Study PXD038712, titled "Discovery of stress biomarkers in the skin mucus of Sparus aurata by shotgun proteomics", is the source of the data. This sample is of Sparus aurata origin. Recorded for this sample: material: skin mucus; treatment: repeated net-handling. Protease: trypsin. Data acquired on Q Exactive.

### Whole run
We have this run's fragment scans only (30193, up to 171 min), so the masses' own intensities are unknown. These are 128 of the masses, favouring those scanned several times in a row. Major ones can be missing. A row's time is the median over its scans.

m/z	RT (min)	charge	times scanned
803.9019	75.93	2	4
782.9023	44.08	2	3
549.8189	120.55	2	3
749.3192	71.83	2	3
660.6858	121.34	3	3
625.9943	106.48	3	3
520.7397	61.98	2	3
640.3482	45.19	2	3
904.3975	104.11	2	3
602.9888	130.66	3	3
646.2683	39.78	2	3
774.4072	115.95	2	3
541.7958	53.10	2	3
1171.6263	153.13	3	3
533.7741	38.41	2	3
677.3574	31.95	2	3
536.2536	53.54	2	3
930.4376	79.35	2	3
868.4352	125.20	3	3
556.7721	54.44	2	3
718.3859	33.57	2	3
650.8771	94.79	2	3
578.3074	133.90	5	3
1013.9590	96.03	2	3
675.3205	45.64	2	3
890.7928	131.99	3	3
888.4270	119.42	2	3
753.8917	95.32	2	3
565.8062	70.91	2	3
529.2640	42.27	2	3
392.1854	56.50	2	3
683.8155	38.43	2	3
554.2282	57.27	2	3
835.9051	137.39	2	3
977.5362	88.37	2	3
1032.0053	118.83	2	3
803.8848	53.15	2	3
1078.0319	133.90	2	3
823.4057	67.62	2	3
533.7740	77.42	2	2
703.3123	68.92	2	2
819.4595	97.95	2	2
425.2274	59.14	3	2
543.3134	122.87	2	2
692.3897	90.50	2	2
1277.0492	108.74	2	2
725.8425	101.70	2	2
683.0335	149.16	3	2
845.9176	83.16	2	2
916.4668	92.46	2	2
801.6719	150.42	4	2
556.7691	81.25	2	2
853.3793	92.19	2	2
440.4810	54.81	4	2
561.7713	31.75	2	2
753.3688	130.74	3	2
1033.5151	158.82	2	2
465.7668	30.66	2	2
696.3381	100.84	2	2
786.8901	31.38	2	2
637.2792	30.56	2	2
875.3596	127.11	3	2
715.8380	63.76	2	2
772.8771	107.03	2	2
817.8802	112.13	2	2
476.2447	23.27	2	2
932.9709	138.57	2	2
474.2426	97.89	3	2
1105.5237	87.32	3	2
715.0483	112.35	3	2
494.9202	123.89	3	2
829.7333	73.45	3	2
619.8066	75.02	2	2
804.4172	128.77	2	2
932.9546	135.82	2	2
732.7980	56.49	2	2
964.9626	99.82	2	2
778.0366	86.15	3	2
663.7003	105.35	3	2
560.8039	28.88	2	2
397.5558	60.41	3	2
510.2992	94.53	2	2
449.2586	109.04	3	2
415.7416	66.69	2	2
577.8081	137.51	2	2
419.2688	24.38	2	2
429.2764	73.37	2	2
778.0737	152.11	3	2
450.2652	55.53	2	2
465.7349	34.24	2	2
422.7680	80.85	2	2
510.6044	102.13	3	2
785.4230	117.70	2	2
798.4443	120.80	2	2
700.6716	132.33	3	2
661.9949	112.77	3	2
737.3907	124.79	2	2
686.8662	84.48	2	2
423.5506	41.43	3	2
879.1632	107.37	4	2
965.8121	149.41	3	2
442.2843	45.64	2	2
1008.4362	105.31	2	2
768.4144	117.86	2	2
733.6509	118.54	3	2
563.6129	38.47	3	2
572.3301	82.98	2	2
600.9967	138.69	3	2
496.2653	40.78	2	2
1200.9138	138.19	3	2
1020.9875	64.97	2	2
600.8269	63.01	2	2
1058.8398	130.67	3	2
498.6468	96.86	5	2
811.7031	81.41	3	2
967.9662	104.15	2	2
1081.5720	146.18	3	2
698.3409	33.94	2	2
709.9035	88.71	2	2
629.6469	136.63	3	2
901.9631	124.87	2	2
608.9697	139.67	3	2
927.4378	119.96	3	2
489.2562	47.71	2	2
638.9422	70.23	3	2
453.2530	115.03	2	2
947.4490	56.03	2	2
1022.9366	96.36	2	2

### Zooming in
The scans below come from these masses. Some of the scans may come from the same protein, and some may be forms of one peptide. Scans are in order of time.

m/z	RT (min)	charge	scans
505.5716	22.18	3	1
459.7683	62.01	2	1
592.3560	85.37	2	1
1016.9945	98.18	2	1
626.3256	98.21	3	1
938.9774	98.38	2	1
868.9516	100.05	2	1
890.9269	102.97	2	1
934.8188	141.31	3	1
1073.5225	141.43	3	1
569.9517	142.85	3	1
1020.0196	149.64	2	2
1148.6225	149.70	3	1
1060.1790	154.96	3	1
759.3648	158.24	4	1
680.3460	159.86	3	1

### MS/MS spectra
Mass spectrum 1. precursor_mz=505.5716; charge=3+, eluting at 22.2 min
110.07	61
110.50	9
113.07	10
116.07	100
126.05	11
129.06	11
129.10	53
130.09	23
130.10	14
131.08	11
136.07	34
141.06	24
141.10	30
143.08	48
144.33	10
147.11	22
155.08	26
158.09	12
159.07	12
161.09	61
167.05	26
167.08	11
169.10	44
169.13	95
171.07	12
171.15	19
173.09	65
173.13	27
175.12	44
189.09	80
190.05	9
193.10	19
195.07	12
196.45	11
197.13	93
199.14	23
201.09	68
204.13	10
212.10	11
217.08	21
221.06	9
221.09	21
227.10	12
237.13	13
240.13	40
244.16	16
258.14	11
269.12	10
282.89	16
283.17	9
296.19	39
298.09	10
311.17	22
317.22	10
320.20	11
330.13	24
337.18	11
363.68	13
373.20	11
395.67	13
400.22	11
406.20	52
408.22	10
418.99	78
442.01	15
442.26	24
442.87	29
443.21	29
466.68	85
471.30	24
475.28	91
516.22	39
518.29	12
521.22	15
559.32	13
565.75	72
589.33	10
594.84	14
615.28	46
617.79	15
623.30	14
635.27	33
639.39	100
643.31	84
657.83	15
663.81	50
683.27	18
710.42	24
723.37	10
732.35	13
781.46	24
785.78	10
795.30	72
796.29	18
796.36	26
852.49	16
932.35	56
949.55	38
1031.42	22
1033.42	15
Annotated peaks: y1 (175.12), y4 (406.20), y5 (521.22), y6 (635.27), y7 (795.30), y8 (932.35), y8(2+) (466.68), y9 (1031.42), y9(2+) (516.22), y10(2+) (565.75), y11(2+) (615.28), y12(2+) (663.81), y12(3+) (442.87), b2 (189.09), y1-NH3 (158.09), b2-H2O (171.07), a2 (161.09), a3 (258.14), int(PVV) (296.19), Imm-H (110.07), y12(3+) iso1 (443.21)
Call: STPVVVHC(+57.02)NDGSSR
Conf.: 99%
Other candidates: none in contention
Source protein: Receptor-type tyrosine-protein phosphatase C (ptprc, A0A671Y4P1)

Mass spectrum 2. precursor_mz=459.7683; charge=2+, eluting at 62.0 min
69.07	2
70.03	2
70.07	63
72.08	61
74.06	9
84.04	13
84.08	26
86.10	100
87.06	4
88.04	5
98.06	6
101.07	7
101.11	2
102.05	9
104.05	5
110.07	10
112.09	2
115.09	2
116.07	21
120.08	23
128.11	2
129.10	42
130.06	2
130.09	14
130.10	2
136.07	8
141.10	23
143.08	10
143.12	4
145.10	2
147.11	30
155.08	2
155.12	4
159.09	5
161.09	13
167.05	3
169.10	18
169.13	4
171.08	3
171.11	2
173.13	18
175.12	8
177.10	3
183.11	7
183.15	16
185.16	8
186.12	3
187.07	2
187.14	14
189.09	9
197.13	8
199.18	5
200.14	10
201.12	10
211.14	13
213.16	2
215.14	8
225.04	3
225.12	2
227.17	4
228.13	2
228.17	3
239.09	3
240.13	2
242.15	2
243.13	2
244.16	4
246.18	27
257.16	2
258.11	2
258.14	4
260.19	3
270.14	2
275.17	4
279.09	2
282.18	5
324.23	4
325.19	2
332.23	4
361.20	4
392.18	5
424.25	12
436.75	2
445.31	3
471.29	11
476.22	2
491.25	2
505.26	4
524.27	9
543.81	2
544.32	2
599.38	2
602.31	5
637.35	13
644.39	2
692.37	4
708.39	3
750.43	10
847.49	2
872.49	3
Annotated peaks: y1 (147.11), y2 (246.18), y3 (361.20), y4 (524.27), y5 (637.35), y6 (750.43), y7 (847.49), y7(2+) (424.25), b2 (169.10), b3 (282.18), y1-H2O (129.10), y1-NH3 (130.09), y2-H2O (228.17), a2 (141.10), int(PL-CO) (183.15), int(LI-CO) (199.18), int(PL) (211.14), int(LI) (227.17), int(YD) (279.09), int(PLI) (324.23), int(IYD) (392.18), int(IYDV) (491.25), int(LIYD) (505.26), int(PLIYD) (602.31), Imm-P (70.07), Imm-V (72.08), Imm-K-NH3 (84.08), Imm-L/I (86.10), Imm-D (88.04), Imm-K (101.11), Imm-Y (136.07)
Call: APLIYDVK
Conf.: 99%
Other candidates: none in contention
Source protein: Leucine rich repeat containing 47 (LRRC47, A0A671U3E4)

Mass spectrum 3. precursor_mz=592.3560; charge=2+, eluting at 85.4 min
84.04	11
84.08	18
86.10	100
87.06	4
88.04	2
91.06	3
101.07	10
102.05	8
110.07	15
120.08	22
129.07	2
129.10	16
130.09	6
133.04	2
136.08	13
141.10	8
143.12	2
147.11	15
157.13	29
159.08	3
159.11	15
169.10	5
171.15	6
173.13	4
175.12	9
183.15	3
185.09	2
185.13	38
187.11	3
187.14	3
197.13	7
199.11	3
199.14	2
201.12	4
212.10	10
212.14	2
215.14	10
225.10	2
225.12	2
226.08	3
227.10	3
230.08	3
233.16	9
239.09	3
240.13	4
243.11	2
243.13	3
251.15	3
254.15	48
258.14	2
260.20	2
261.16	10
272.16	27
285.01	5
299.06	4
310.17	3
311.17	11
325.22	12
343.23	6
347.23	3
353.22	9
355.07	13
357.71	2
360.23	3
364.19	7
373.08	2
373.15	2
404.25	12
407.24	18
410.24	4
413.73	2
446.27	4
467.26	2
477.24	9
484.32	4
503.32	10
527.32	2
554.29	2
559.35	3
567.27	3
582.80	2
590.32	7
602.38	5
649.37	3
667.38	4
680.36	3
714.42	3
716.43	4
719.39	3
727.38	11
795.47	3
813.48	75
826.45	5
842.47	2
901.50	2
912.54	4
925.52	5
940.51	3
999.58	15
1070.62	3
Annotated peaks: y1 (147.11), y2 (260.20), y3 (347.23), y4 (404.25), y5 (503.32), y6 (602.38), y7 (716.43), y8 (813.48), y8(2+) (407.24), y9 (912.54), y10 (999.58), y11 (1070.62), b2 (185.13), b3 (272.16), y1-H2O (129.10), y1-NH3 (130.09), y8-H2O (795.47), b3-H2O (254.15), b4-H2O (353.22), a2 (157.13), int(AS) (159.08), int(SV-CO) (159.11), int(SV-H2O) (169.10), int(VV-CO) (171.15), int(SL-CO) (173.13), int(SV) (187.11), int(VP) (197.13), int(VV) (199.14), int(SL) (201.12), int(PN) (212.10), int(ASV-H2O) (240.13), int(ASV) (258.14), int(VPN) (311.17), int(VPNV) (410.24), int(PNVVG) (467.26), int(PNVVGS) (554.29), Imm-K-NH3 (84.08), Imm-L/I (86.10), Imm-N (87.06)
Call: LASVPNVVGSLK
Conf.: 99%
Other candidates: none in contention
Source protein: Leucine rich repeat containing 47 (LRRC47, A0A671U3E4)

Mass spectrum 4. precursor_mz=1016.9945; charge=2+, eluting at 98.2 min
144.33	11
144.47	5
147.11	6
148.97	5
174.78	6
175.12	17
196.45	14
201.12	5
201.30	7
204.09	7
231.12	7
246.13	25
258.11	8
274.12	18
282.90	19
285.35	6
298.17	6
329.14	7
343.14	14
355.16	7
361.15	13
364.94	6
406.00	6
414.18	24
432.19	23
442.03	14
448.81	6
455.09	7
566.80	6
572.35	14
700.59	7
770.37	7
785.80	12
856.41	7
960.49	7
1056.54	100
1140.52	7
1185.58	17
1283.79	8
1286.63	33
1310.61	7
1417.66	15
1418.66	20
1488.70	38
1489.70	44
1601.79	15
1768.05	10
Annotated peaks: y1 (175.12), y5 (572.35), y11 (1056.54), y12 (1185.58), y13 (1286.63), y14 (1417.66), y15 (1488.70), y16 (1601.79), b2 (274.12), b3 (361.15), b4 (432.19), b3-H2O (343.14), b4-H2O (414.18), a2 (246.13), int(IS) (201.12), int(EPGA) (355.16), y14 iso1 (1418.66), y15 iso1 (1489.70)
Call: C(+57.02)ISAIAMTEPGAGSDLQGVR
Conf.: 99%
Other candidates: none in contention
Source protein: Long-chain specific acyl-CoA dehydrogenase, mitochondrial (ACADL, A0A671WYB1)

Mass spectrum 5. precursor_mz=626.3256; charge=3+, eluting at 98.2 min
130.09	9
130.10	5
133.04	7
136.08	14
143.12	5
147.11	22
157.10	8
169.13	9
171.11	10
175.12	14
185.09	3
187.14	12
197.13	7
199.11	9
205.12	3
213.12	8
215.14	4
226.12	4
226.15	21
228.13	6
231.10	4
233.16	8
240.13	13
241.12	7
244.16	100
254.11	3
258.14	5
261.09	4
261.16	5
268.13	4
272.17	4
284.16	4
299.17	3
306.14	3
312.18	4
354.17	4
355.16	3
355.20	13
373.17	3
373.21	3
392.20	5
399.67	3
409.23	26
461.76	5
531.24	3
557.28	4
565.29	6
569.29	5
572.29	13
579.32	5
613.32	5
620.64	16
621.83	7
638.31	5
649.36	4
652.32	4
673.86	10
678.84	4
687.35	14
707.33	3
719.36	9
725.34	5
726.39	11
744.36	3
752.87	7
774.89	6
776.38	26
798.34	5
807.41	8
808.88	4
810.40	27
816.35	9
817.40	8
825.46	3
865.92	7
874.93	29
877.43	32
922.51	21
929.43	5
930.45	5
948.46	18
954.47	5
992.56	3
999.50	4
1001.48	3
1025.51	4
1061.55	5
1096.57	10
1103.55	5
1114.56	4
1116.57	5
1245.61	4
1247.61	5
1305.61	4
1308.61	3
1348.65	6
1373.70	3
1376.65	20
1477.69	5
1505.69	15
Annotated peaks: y1 (147.11), y2 (244.16), y3 (373.21), y11(2+) (673.86), y13(2+) (774.89), y14(2+) (810.40), y15(2+) (874.93), b2 (258.14), b5 (531.24), b10(2+) (565.29), b11(2+) (621.83), b12 (1373.70), b12(2+) (687.35), b13(2+) (752.87), b15(2+) (865.92), y1-NH3 (130.09), y2-H2O (226.15), y3-H2O (355.20), b2-H2O (240.13), b2-NH3 (241.12), b11-NH3(2+) (613.32), b12-NH3(2+) (678.84), b13-NH3(2+) (744.36), b14-NH3(2+) (808.88), parent-NH3(3+) (620.64), int(ME) (261.09)
Call: KEASDLLRSELMMEPK
Conf.: 90%
Other candidates: none in contention
Source protein: EF-hand domain-containing protein (A0A671W847)
Another precursor seems to contribute: TPSSPVSC(+57.02)LATGFYPHR (3+), giving y1 (175.12), b2 (199.11), y2 (312.18), b4 (373.17), y3 (409.23), b6 (569.29), y4 (572.29), y5 (719.36), y6 (776.38), b8 (816.35), y7 (877.43), b9 (929.43), y8 (948.46), y9 (1061.55), b13 (1305.61), y11 (1308.61)

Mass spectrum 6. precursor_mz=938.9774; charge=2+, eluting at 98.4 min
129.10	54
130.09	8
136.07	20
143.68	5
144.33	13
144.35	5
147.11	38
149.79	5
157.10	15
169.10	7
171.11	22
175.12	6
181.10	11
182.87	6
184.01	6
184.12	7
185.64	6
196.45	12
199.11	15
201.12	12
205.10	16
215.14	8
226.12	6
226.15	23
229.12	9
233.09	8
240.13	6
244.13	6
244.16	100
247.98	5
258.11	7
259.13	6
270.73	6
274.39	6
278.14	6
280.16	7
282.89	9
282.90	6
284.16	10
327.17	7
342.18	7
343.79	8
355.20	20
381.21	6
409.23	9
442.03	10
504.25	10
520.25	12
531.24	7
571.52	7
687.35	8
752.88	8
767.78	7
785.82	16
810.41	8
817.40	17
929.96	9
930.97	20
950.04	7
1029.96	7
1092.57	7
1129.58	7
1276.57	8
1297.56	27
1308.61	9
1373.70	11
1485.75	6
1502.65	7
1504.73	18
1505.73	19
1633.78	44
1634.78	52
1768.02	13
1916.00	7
Same neutral mass as scan 5, at another charge and at about the same time. Shared peaks include scan 5's b5, b12, b12(2+), b13(2+), y1, y2 and y14(2+).
Annotated peaks: y1 (147.11), y2 (244.16), y4 (504.25), y14(2+) (810.41), b5 (531.24), b10 (1129.58), b12 (1373.70), b12(2+) (687.35), b13 (1504.73), b13(2+) (752.88), b14 (1633.78), b14(2+) (817.40), y1-H2O (129.10), y1-NH3 (130.09), y2-H2O (226.15), y3-H2O (355.20), b2-H2O (240.13), parent-H2O(2+) (929.96), b13 iso1 (1505.73), b14 iso1 (1634.78)
Call: KEASDLLRSELMMEPK
Conf.: 90%
Other candidates: none in contention
Source protein: EF-hand domain-containing protein (A0A671W847)

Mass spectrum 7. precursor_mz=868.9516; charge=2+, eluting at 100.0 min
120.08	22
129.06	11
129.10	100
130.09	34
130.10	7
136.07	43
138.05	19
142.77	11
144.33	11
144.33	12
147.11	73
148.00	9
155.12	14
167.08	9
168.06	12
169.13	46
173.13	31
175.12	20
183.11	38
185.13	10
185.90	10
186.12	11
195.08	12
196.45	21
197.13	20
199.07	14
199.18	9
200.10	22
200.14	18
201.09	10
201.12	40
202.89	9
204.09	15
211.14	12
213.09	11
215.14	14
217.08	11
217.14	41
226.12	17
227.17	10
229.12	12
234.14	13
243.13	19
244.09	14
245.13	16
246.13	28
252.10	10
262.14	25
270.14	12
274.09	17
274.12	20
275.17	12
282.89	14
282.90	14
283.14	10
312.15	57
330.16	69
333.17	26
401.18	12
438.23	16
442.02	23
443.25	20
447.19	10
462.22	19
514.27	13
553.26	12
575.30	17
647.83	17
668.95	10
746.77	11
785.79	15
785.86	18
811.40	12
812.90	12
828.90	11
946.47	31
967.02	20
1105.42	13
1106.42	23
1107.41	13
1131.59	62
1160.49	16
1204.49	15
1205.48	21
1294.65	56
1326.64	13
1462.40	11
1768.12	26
Annotated peaks: y1 (147.11), y2 (262.14), y3 (333.17), y4 (462.22), y5 (575.30), y8 (946.47), y10 (1131.59), y11 (1294.65), y11(2+) (647.83), b2 (201.12), b3 (330.16), b4 (443.25), y1-H2O (129.10), y1-NH3 (130.09), b2-H2O (183.11), b3-H2O (312.15), a2 (173.13), Imm-Y (136.07)
Call: LSEIYGKLEEIEADK
Conf.: 99%
Other candidates: none in contention
Source protein: ATP-binding cassette sub-family F member 3 (ABCF3, A0A671TF75)

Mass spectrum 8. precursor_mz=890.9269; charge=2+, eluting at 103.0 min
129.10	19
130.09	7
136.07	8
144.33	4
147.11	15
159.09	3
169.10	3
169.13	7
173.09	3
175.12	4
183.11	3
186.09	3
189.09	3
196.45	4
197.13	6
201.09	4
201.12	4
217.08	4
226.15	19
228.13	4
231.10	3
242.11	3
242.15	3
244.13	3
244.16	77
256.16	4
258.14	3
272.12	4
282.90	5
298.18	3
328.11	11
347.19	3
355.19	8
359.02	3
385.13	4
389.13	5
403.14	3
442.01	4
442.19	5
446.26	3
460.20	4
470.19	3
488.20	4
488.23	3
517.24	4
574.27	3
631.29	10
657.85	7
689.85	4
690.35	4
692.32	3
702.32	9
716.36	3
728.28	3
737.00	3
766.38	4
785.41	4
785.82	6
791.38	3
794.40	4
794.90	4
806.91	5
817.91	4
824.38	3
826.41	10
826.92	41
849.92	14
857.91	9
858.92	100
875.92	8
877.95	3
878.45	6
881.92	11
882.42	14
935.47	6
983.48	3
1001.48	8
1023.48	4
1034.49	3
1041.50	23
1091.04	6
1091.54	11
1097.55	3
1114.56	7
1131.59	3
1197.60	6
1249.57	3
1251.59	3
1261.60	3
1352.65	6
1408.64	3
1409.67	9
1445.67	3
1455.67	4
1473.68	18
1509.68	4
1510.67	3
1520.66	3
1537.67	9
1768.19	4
Against scan 6, the neutral mass is about 96.10 Da lighter. Shared peaks include scan 6's y1 and y2. Moved by the same mass: scan 6's b13 to 1408.64 (b12 here), b14 to 1537.67 (b13 here).
Annotated peaks: y1 (147.11), y2 (244.16), y11(2+) (689.85), b2 (201.09), b4 (403.14), b7 (785.41), b9 (1001.48), b10 (1114.56), b11 (1261.60), b12 (1408.64), b13 (1537.67), y1-H2O (129.10), y1-NH3 (130.09), y2-H2O (226.15), y3-H2O (355.19), y6-CH4SO (716.36), y11-CH4SO(2+) (657.85), b4-H2O (385.13), b9-H2O (983.48), b10-NH3 (1097.55), b11-CH4SO (1197.60), b13-CH4SO (1473.68), b13-NH3 (1520.66), a2 (173.09), a13 (1509.68), parent-CH4SO(2+) (858.92), parent-H2O(2+) (881.92), y11(2+) iso1 (690.35), parent-H2O(2+) iso1 (882.42)
Call: EASDLLRSELM(+15.99)M(+15.99)EPK
Conf.: 99%
Other candidates: none in contention
Source protein: EF-hand domain-containing protein (A0A671W847)

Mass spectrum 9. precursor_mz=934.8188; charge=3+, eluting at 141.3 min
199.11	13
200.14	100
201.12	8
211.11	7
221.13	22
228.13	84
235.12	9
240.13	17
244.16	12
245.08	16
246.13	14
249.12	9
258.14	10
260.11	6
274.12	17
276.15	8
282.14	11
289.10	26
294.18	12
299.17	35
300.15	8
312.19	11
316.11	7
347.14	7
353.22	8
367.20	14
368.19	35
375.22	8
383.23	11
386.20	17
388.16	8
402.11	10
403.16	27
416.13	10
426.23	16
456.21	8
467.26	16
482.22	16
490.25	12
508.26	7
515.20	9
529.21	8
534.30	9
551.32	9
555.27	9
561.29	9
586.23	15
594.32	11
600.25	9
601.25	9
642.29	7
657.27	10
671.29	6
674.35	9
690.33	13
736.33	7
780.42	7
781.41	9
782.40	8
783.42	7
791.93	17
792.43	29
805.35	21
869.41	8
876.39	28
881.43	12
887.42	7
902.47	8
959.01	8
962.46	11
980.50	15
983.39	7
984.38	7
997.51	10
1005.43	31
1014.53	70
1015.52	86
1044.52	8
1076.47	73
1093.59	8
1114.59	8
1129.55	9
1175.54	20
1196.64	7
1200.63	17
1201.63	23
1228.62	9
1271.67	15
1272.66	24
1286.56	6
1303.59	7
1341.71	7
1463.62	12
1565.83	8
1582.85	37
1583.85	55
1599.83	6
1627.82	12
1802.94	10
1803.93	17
Annotated peaks: y3 (367.20), y5 (594.32), y7 (780.42), y9 (1014.53), y11 (1200.63), y12 (1271.67), y15 (1582.85), y15(2+) (791.93), y17 (1802.94), b2 (228.13), b3 (299.17), b4 (386.20), b8 (887.42), y9-NH3 (997.51), y15-NH3 (1565.83), y15-NH3(2+) (783.42), b2-NH3 (211.11), b3-NH3 (282.14), b4-H2O (368.19), b5-H2O (467.26), b8-H2O (869.41), a2 (200.14), int(ASV-H2O) (240.13), int(ASV) (258.14), int(PTL-H2O) (294.18), int(EIG) (300.15), int(PTL) (312.19), int(SVC(+57.02)) (347.14), int(PTLA) (383.23), int(C(+57.02)LE) (403.16), int(PHSVI) (534.30), y15(2+) iso1 (792.43), y15 iso1 (1583.85), y17 iso1 (1803.93)
Call: NIASVC(+57.02)LEIGYPTLASVPHSVINGYK
Conf.: 90%
Other candidates: none in contention
Source protein: 60S acidic ribosomal protein P0 (RPLP0, A0A671TJZ8)
Another precursor seems to contribute: TFPTINPATGEVIC(+57.02)QVAEADEADVEK (3+), giving b2 (249.12), y2 (276.15), y3 (375.22), y4 (490.25), y5 (561.29), b6 (674.35), y6 (690.33), y7 (805.35), y8 (876.39), y9 (1005.43), y10 (1076.47), b11 (1129.55), y11 (1175.54), b12 (1228.62), y12 (1303.59), y13 (1463.62)

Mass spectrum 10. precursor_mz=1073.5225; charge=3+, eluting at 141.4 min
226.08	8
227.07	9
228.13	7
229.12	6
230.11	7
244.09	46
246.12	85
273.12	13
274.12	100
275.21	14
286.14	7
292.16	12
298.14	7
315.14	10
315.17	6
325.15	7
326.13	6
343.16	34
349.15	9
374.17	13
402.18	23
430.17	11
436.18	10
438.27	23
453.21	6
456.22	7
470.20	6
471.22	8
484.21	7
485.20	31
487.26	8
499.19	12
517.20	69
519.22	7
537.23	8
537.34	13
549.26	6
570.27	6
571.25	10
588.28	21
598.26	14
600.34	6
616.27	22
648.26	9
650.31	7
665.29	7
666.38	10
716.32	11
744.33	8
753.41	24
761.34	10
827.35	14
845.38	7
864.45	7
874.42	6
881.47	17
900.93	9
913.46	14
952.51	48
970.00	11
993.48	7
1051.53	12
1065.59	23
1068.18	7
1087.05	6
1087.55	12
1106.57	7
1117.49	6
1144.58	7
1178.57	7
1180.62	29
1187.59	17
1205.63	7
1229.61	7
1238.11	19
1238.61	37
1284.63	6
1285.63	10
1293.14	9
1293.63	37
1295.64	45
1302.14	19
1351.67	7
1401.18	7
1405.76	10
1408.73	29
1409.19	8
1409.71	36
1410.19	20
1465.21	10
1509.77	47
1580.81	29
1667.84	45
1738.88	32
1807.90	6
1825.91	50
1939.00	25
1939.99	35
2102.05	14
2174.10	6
Annotated peaks: y2 (275.21), y3 (438.27), y4 (537.34), y5 (666.38), y6 (753.41), y7 (881.47), y8 (952.51), y9 (1065.59), y10 (1180.62), y11 (1295.64), y12 (1408.73), y13 (1509.77), y14 (1580.81), y15 (1667.84), y16 (1738.88), y17 (1825.91), y17(2+) (913.46), y18 (1939.00), y18(2+) (970.00), y19 (2102.05), y19(2+) (1051.53), y20(2+) (1087.05), y22(2+) (1187.59), y23(2+) (1238.11), y24(2+) (1302.14), y25(2+) (1351.67), y26(2+) (1409.19), b2 (274.12), b3 (402.18), b4 (517.20), b5 (616.27), b6 (744.33), b7 (845.38), b10 (1117.49), y7-NH3 (864.45), y17-H2O (1807.90), y24-H2O(2+) (1293.14), y24-NH3(2+) (1293.63), b4-H2O (499.19), b5-H2O (598.26), a2 (246.12), a5 (588.28), int(VQ) (228.13), int(LD) (229.12), int(QT) (230.11), int(QD) (244.09), int(SNA) (273.12), int(YK) (292.16), int(WQ) (315.14), int(QDV) (343.16), int(NAY) (349.15), int(TSNA) (374.17), int(WQD) (430.17), int(SNAY) (436.18), int(QDVQ) (471.22), y20(2+) iso1 (1087.55), y23(2+) iso1 (1238.61), y18 iso1 (1939.99)
Call: SWQDVQTSNAYLSASATLDDIAQSEVYKK
Conf.: 99%
Other candidates: none in contention
Source protein: Tpd52 like 2b (TPD52L2, A0A671Z1E7)

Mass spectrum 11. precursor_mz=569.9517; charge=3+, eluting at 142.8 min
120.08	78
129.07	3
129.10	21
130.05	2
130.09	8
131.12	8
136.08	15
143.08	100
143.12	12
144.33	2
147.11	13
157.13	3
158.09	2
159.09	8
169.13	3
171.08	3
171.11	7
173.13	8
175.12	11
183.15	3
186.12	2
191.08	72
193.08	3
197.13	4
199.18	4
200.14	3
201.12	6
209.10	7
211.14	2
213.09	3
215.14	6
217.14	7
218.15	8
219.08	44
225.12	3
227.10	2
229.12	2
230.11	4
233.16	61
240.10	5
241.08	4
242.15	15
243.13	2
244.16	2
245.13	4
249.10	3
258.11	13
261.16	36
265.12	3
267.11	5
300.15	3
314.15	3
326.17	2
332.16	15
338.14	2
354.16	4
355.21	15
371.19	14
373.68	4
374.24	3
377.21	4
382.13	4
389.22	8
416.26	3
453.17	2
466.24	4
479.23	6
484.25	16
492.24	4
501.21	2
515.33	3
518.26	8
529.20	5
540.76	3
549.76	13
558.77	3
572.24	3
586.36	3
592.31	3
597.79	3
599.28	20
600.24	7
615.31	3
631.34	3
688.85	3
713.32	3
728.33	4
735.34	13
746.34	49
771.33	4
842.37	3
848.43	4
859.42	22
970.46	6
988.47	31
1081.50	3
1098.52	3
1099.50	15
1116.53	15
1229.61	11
Annotated peaks: y1 (147.11), y2 (218.15), y3 (355.21), y4 (484.25), y5 (599.28), y6 (746.34), y6(2+) (373.68), y7 (859.42), y8 (988.47), y9 (1116.53), y9(2+) (558.77), y10 (1229.61), y10(2+) (615.31), y11(2+) (688.85), b2 (219.08), b3 (332.16), b4 (479.23), b5 (592.31), y1-H2O (129.10), y1-NH3 (130.09), y2-H2O (200.14), y2-NH3 (201.12), y4-H2O (466.24), y6-H2O (728.33), y8-H2O (970.46), y9-H2O (1098.52), y9-NH3 (1099.50), y9-H2O(2+) (549.76), b3-H2O (314.15), a2 (191.08), int(HA) (209.10), int(EI-CO) (215.14), int(MI-CO) (217.14), int(EI-H2O) (225.12), int(QE-CO) (230.11), int(IF-CO) (233.16), int(QE-H2O) (240.10), int(LQ) (242.15), int(EI) (243.13), int(MI) (245.13), int(EH-H2O) (249.10), int(QE) (258.11), int(IF) (261.16), int(EH) (267.11), int(EHA) (338.14), int(LQE) (371.19), int(IFL) (374.24), int(DEH) (382.13), int(FLQ) (389.22), int(DEHA) (453.17), int(FLQE) (518.26), int(FDEH) (529.20), Imm-F (120.08)
Call: SMIFLQEIFDEHAK
Conf.: 99%
Other candidates: none in contention
Source protein: EF-hand domain-containing protein (A0A671W847)

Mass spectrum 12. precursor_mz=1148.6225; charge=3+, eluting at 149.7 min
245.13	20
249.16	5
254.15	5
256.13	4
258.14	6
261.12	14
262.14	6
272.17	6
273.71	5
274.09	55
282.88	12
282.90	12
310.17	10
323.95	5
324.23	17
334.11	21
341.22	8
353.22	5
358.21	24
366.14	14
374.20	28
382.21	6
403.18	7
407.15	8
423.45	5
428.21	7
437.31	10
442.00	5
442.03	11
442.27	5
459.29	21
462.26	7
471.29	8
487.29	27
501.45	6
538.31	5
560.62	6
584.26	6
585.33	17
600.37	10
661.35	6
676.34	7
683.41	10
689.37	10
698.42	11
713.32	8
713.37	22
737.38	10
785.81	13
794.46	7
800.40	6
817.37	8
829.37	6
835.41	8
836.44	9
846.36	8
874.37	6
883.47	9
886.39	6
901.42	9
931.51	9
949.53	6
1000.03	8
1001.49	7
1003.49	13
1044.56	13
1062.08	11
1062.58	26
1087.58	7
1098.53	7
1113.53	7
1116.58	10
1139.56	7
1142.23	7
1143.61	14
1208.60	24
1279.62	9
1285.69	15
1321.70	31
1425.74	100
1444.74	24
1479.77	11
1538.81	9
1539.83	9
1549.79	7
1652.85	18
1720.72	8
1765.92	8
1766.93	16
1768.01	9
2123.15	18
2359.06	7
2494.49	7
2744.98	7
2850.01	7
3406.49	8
Annotated peaks: y2 (310.17), y6 (737.38), y7 (836.44), y8 (949.53), y10 (1143.61), y13 (1425.74), y13(2+) (713.37), y14 (1538.81), y15 (1652.85), y16 (1765.92), y16(2+) (883.47), y19 (2123.15), y19(2+) (1062.08), b2 (261.12), b3 (374.20), b4 (487.29), b5 (600.37), b8 (931.51), b10 (1208.60), b11 (1321.70), b6-H2O (683.41), a4 (459.29), int(PLI) (324.23), int(LLN) (341.22), int(IPF) (358.21), int(NLPG) (382.21), int(EYN) (407.15), int(QGEI) (428.21), int(PLII) (437.31), int(IPFL) (471.29), int(PFLLN) (585.33), int(PFLLNL) (698.42), y19(2+) iso1 (1062.58), y16 iso1 (1766.93)
Call: YPLIITTEYNIPFLLNLPGQGHLVQGEIYK
Conf.: 99%
Other candidates: none in contention
Source protein: Gamma-glutamylaminecyclotransferase (GGACT, A0A671XSA7)

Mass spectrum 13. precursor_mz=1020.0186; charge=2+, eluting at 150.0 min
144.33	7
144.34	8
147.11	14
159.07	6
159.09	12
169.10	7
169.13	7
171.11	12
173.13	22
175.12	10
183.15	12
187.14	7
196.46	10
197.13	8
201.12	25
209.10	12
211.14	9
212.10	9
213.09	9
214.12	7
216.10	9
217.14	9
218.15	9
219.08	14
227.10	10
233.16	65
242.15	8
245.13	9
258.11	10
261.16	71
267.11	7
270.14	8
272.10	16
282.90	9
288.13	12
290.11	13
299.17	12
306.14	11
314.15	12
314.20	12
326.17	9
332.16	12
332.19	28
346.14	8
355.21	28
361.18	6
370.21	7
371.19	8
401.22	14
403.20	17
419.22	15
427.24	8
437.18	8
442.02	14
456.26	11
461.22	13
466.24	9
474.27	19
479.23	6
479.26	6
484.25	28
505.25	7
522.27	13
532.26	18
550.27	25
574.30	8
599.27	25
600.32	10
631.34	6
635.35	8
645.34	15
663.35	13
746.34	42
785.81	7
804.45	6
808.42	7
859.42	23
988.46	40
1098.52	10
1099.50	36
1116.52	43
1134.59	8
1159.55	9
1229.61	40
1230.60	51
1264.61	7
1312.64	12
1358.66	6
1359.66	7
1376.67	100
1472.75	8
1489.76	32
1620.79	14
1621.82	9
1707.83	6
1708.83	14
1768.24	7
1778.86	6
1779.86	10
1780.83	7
Relative to scan 11, this peptide measures about 331.19 Da heavier. Recurring here: scan 11's y3, y4, y5, y6, y7, y8, y9 and y10. Shifted by that mass: scan 11's b2 to 550.27 (b5 here), b3 to 663.35 (b6 here).
Annotated peaks: y1 (147.11), y2 (218.15), y3 (355.21), y4 (484.25), y5 (599.27), y6 (746.34), y7 (859.42), y8 (988.46), y9 (1116.52), y10 (1229.61), y11 (1376.67), y12 (1489.76), y13 (1620.79), y14 (1707.83), y15 (1778.86), b2 (261.16), b3 (332.19), b4 (419.22), b5 (550.27), b6 (663.35), y2-NH3 (201.12), y4-H2O (466.24), y9-H2O (1098.52), y9-NH3 (1099.50), y11-H2O (1358.66), b4-H2O (401.22), b5-H2O (532.26), b6-H2O (645.34), a2 (233.16), a5 (522.27), a6 (635.35), int(AS) (159.07), int(HA) (209.10), int(MI-CO) (217.14), int(SM) (219.08), int(LQ) (242.15), int(MI) (245.13), int(QE) (258.11), int(EH) (267.11), int(ASM-H2O) (272.10), int(FAS-H2O) (288.13), int(ASM) (290.11), int(FAS) (306.14), int(SMI-H2O) (314.15), int(SMI) (332.16), int(LQE) (371.19), int(ASMI) (403.20), int(FASM) (437.18), int(SMIF) (479.23), y10 iso1 (1230.60), y11-H2O iso1 (1359.66), y15 iso1 (1779.86)
Call: LFASMIFLQEIFDEHAK
Conf.: 99%
Other candidates: none in contention
Source protein: EF-hand domain-containing protein (A0A671W847)

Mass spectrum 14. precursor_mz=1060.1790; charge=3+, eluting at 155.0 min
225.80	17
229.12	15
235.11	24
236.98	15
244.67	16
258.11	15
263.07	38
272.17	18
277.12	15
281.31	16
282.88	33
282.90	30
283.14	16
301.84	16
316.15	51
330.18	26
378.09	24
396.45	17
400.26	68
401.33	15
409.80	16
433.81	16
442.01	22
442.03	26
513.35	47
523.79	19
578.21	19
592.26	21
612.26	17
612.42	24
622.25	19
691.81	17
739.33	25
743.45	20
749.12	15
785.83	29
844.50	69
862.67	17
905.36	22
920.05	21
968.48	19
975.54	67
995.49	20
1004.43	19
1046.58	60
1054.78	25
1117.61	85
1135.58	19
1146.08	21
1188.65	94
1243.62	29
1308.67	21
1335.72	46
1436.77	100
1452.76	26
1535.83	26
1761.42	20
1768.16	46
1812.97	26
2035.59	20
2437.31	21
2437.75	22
Annotated peaks: y3 (400.26), y4 (513.35), y5 (612.42), y6 (743.45), y7 (844.50), y8 (975.54), y9 (1046.58), y9(2+) (523.79), y10 (1117.61), y11 (1188.65), y12 (1335.72), y13 (1436.77), y14 (1535.83), b3 (316.15), b5 (578.21), b9 (905.36), b10 (1004.43), int(LD) (229.12), int(SF) (235.11), int(DM(+15.99)) (263.07), int(FE) (277.12), int(DM(+15.99)D) (378.09)
Call: SLDM(+15.99)DGNGVVSFEEFVTFAAAMTMVLPRK
Conf.: 99%
Other candidates: none in contention
Source protein: EF-hand domain-containing protein (A0A671W847)

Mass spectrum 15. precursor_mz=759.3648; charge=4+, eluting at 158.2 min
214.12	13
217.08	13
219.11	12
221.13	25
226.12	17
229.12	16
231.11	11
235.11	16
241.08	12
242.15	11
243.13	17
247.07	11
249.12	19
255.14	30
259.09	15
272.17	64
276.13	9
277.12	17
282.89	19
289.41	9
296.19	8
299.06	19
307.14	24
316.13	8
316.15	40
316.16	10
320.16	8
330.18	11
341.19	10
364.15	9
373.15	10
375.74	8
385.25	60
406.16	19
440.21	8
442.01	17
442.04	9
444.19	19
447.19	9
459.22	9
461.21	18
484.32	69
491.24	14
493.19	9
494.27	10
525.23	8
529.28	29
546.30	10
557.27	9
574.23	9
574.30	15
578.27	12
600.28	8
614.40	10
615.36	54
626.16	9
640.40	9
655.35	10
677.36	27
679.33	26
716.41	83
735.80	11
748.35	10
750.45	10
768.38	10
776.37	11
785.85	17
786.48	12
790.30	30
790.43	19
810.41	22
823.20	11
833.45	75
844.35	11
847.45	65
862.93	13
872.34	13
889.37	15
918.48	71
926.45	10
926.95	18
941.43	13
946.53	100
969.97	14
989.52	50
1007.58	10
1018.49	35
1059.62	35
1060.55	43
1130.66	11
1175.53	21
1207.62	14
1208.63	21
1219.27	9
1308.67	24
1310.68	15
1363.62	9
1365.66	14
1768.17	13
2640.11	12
Annotated peaks: y2 (272.17), y3 (385.25), y4 (484.32), y5 (615.36), y6 (716.41), y7 (847.45), y8 (918.48), y9 (989.52), y10 (1060.55), y11 (1207.62), y12 (1308.67), b3 (316.15), b4 (447.19), b8 (790.30), b9 (889.37), y2-NH3 (255.14), b9-NH3 (872.34), int(AAA) (214.12), int(TFA) (320.16), int(SFE) (364.15), int(FEE) (406.16), int(SFEE) (493.19), y11 iso1 (1208.63)
Call: SLDMDGNGVVSFEEFVTFAAAMTMVLPR
Conf.: 99%
Other candidates: none in contention
Source protein: EF-hand domain-containing protein (A0A671W847)

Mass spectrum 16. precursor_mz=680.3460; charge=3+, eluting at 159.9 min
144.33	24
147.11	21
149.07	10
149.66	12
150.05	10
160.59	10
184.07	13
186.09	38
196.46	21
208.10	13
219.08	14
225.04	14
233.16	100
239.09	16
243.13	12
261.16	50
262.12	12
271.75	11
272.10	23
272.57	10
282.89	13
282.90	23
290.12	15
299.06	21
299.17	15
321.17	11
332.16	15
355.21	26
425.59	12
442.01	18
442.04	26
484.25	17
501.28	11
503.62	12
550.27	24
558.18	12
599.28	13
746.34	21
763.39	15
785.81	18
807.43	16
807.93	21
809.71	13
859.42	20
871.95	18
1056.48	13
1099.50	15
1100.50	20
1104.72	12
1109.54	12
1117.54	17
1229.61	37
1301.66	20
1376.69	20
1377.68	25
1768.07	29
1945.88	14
The same neutral mass as scan 13, at another charge, but 10 min later. Shared peaks include scan 13's b2, b5, y1, y3, y4, y6, y7 and y10.
Annotated peaks: y1 (147.11), y3 (355.21), y4 (484.25), y6 (746.34), y7 (859.42), y10 (1229.61), b2 (261.16), b5 (550.27), y9-NH3 (1099.50), a2 (233.16), int(ASM-H2O) (272.10), int(ASM) (290.12), int(SMI) (332.16), y9-NH3 iso1 (1100.50)
Call: LFASMIFLQEIFDEHAK
Conf.: 99%
Other candidates: none in contention
Source protein: EF-hand domain-containing protein (A0A671W847)

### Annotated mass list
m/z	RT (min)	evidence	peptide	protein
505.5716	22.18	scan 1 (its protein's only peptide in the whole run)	STPVVVHC(+57.02)NDGSSR	ptprc (rests on one peptide)
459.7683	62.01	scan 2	APLIYDVK	LRRC47
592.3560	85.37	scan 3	LASVPNVVGSLK	LRRC47
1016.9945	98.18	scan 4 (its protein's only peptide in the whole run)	C(+57.02)ISAIAMTEPGAGSDLQGVR	ACADL (rests on one peptide)
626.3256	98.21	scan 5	KEASDLLRSELMMEPK	EF-hand domain-containing protein (A0A671W847)
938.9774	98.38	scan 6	KEASDLLRSELMMEPK	EF-hand domain-containing protein (A0A671W847)
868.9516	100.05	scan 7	LSEIYGKLEEIEADK	ABCF3
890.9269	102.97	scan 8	EASDLLRSELM(+15.99)M(+15.99)EPK	EF-hand domain-containing protein (A0A671W847)
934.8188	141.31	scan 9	NIASVC(+57.02)LEIGYPTLASVPHSVINGYK	RPLP0
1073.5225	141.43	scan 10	SWQDVQTSNAYLSASATLDDIAQSEVYKK	TPD52L2
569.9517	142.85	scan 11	SMIFLQEIFDEHAK	EF-hand domain-containing protein (A0A671W847)
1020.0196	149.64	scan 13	LFASMIFLQEIFDEHAK	EF-hand domain-containing protein (A0A671W847)
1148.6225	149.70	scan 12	YPLIITTEYNIPFLLNLPGQGHLVQGEIYK	GGACT
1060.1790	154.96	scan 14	SLDM(+15.99)DGNGVVSFEEFVTFAAAMTMVLPRK	EF-hand domain-containing protein (A0A671W847)
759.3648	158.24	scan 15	SLDMDGNGVVSFEEFVTFAAAMTMVLPR	EF-hand domain-containing protein (A0A671W847)
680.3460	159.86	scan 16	LFASMIFLQEIFDEHAK	EF-hand domain-containing protein (A0A671W847)

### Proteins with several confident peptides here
- Scans 2 and 3: 2 peptides of Leucine rich repeat containing 47 (LRRC47, A0A671U3E4). These scans cover residues 87-98 and 371-378 of its 560 residues.
- Scans 5, 6, 8, 11, 13, 14, 15 and 16: 6 peptides of EF-hand domain-containing protein (A0A671W847). These scans cover residues 4-20, 31-46 and 56-84 of its 88 residues.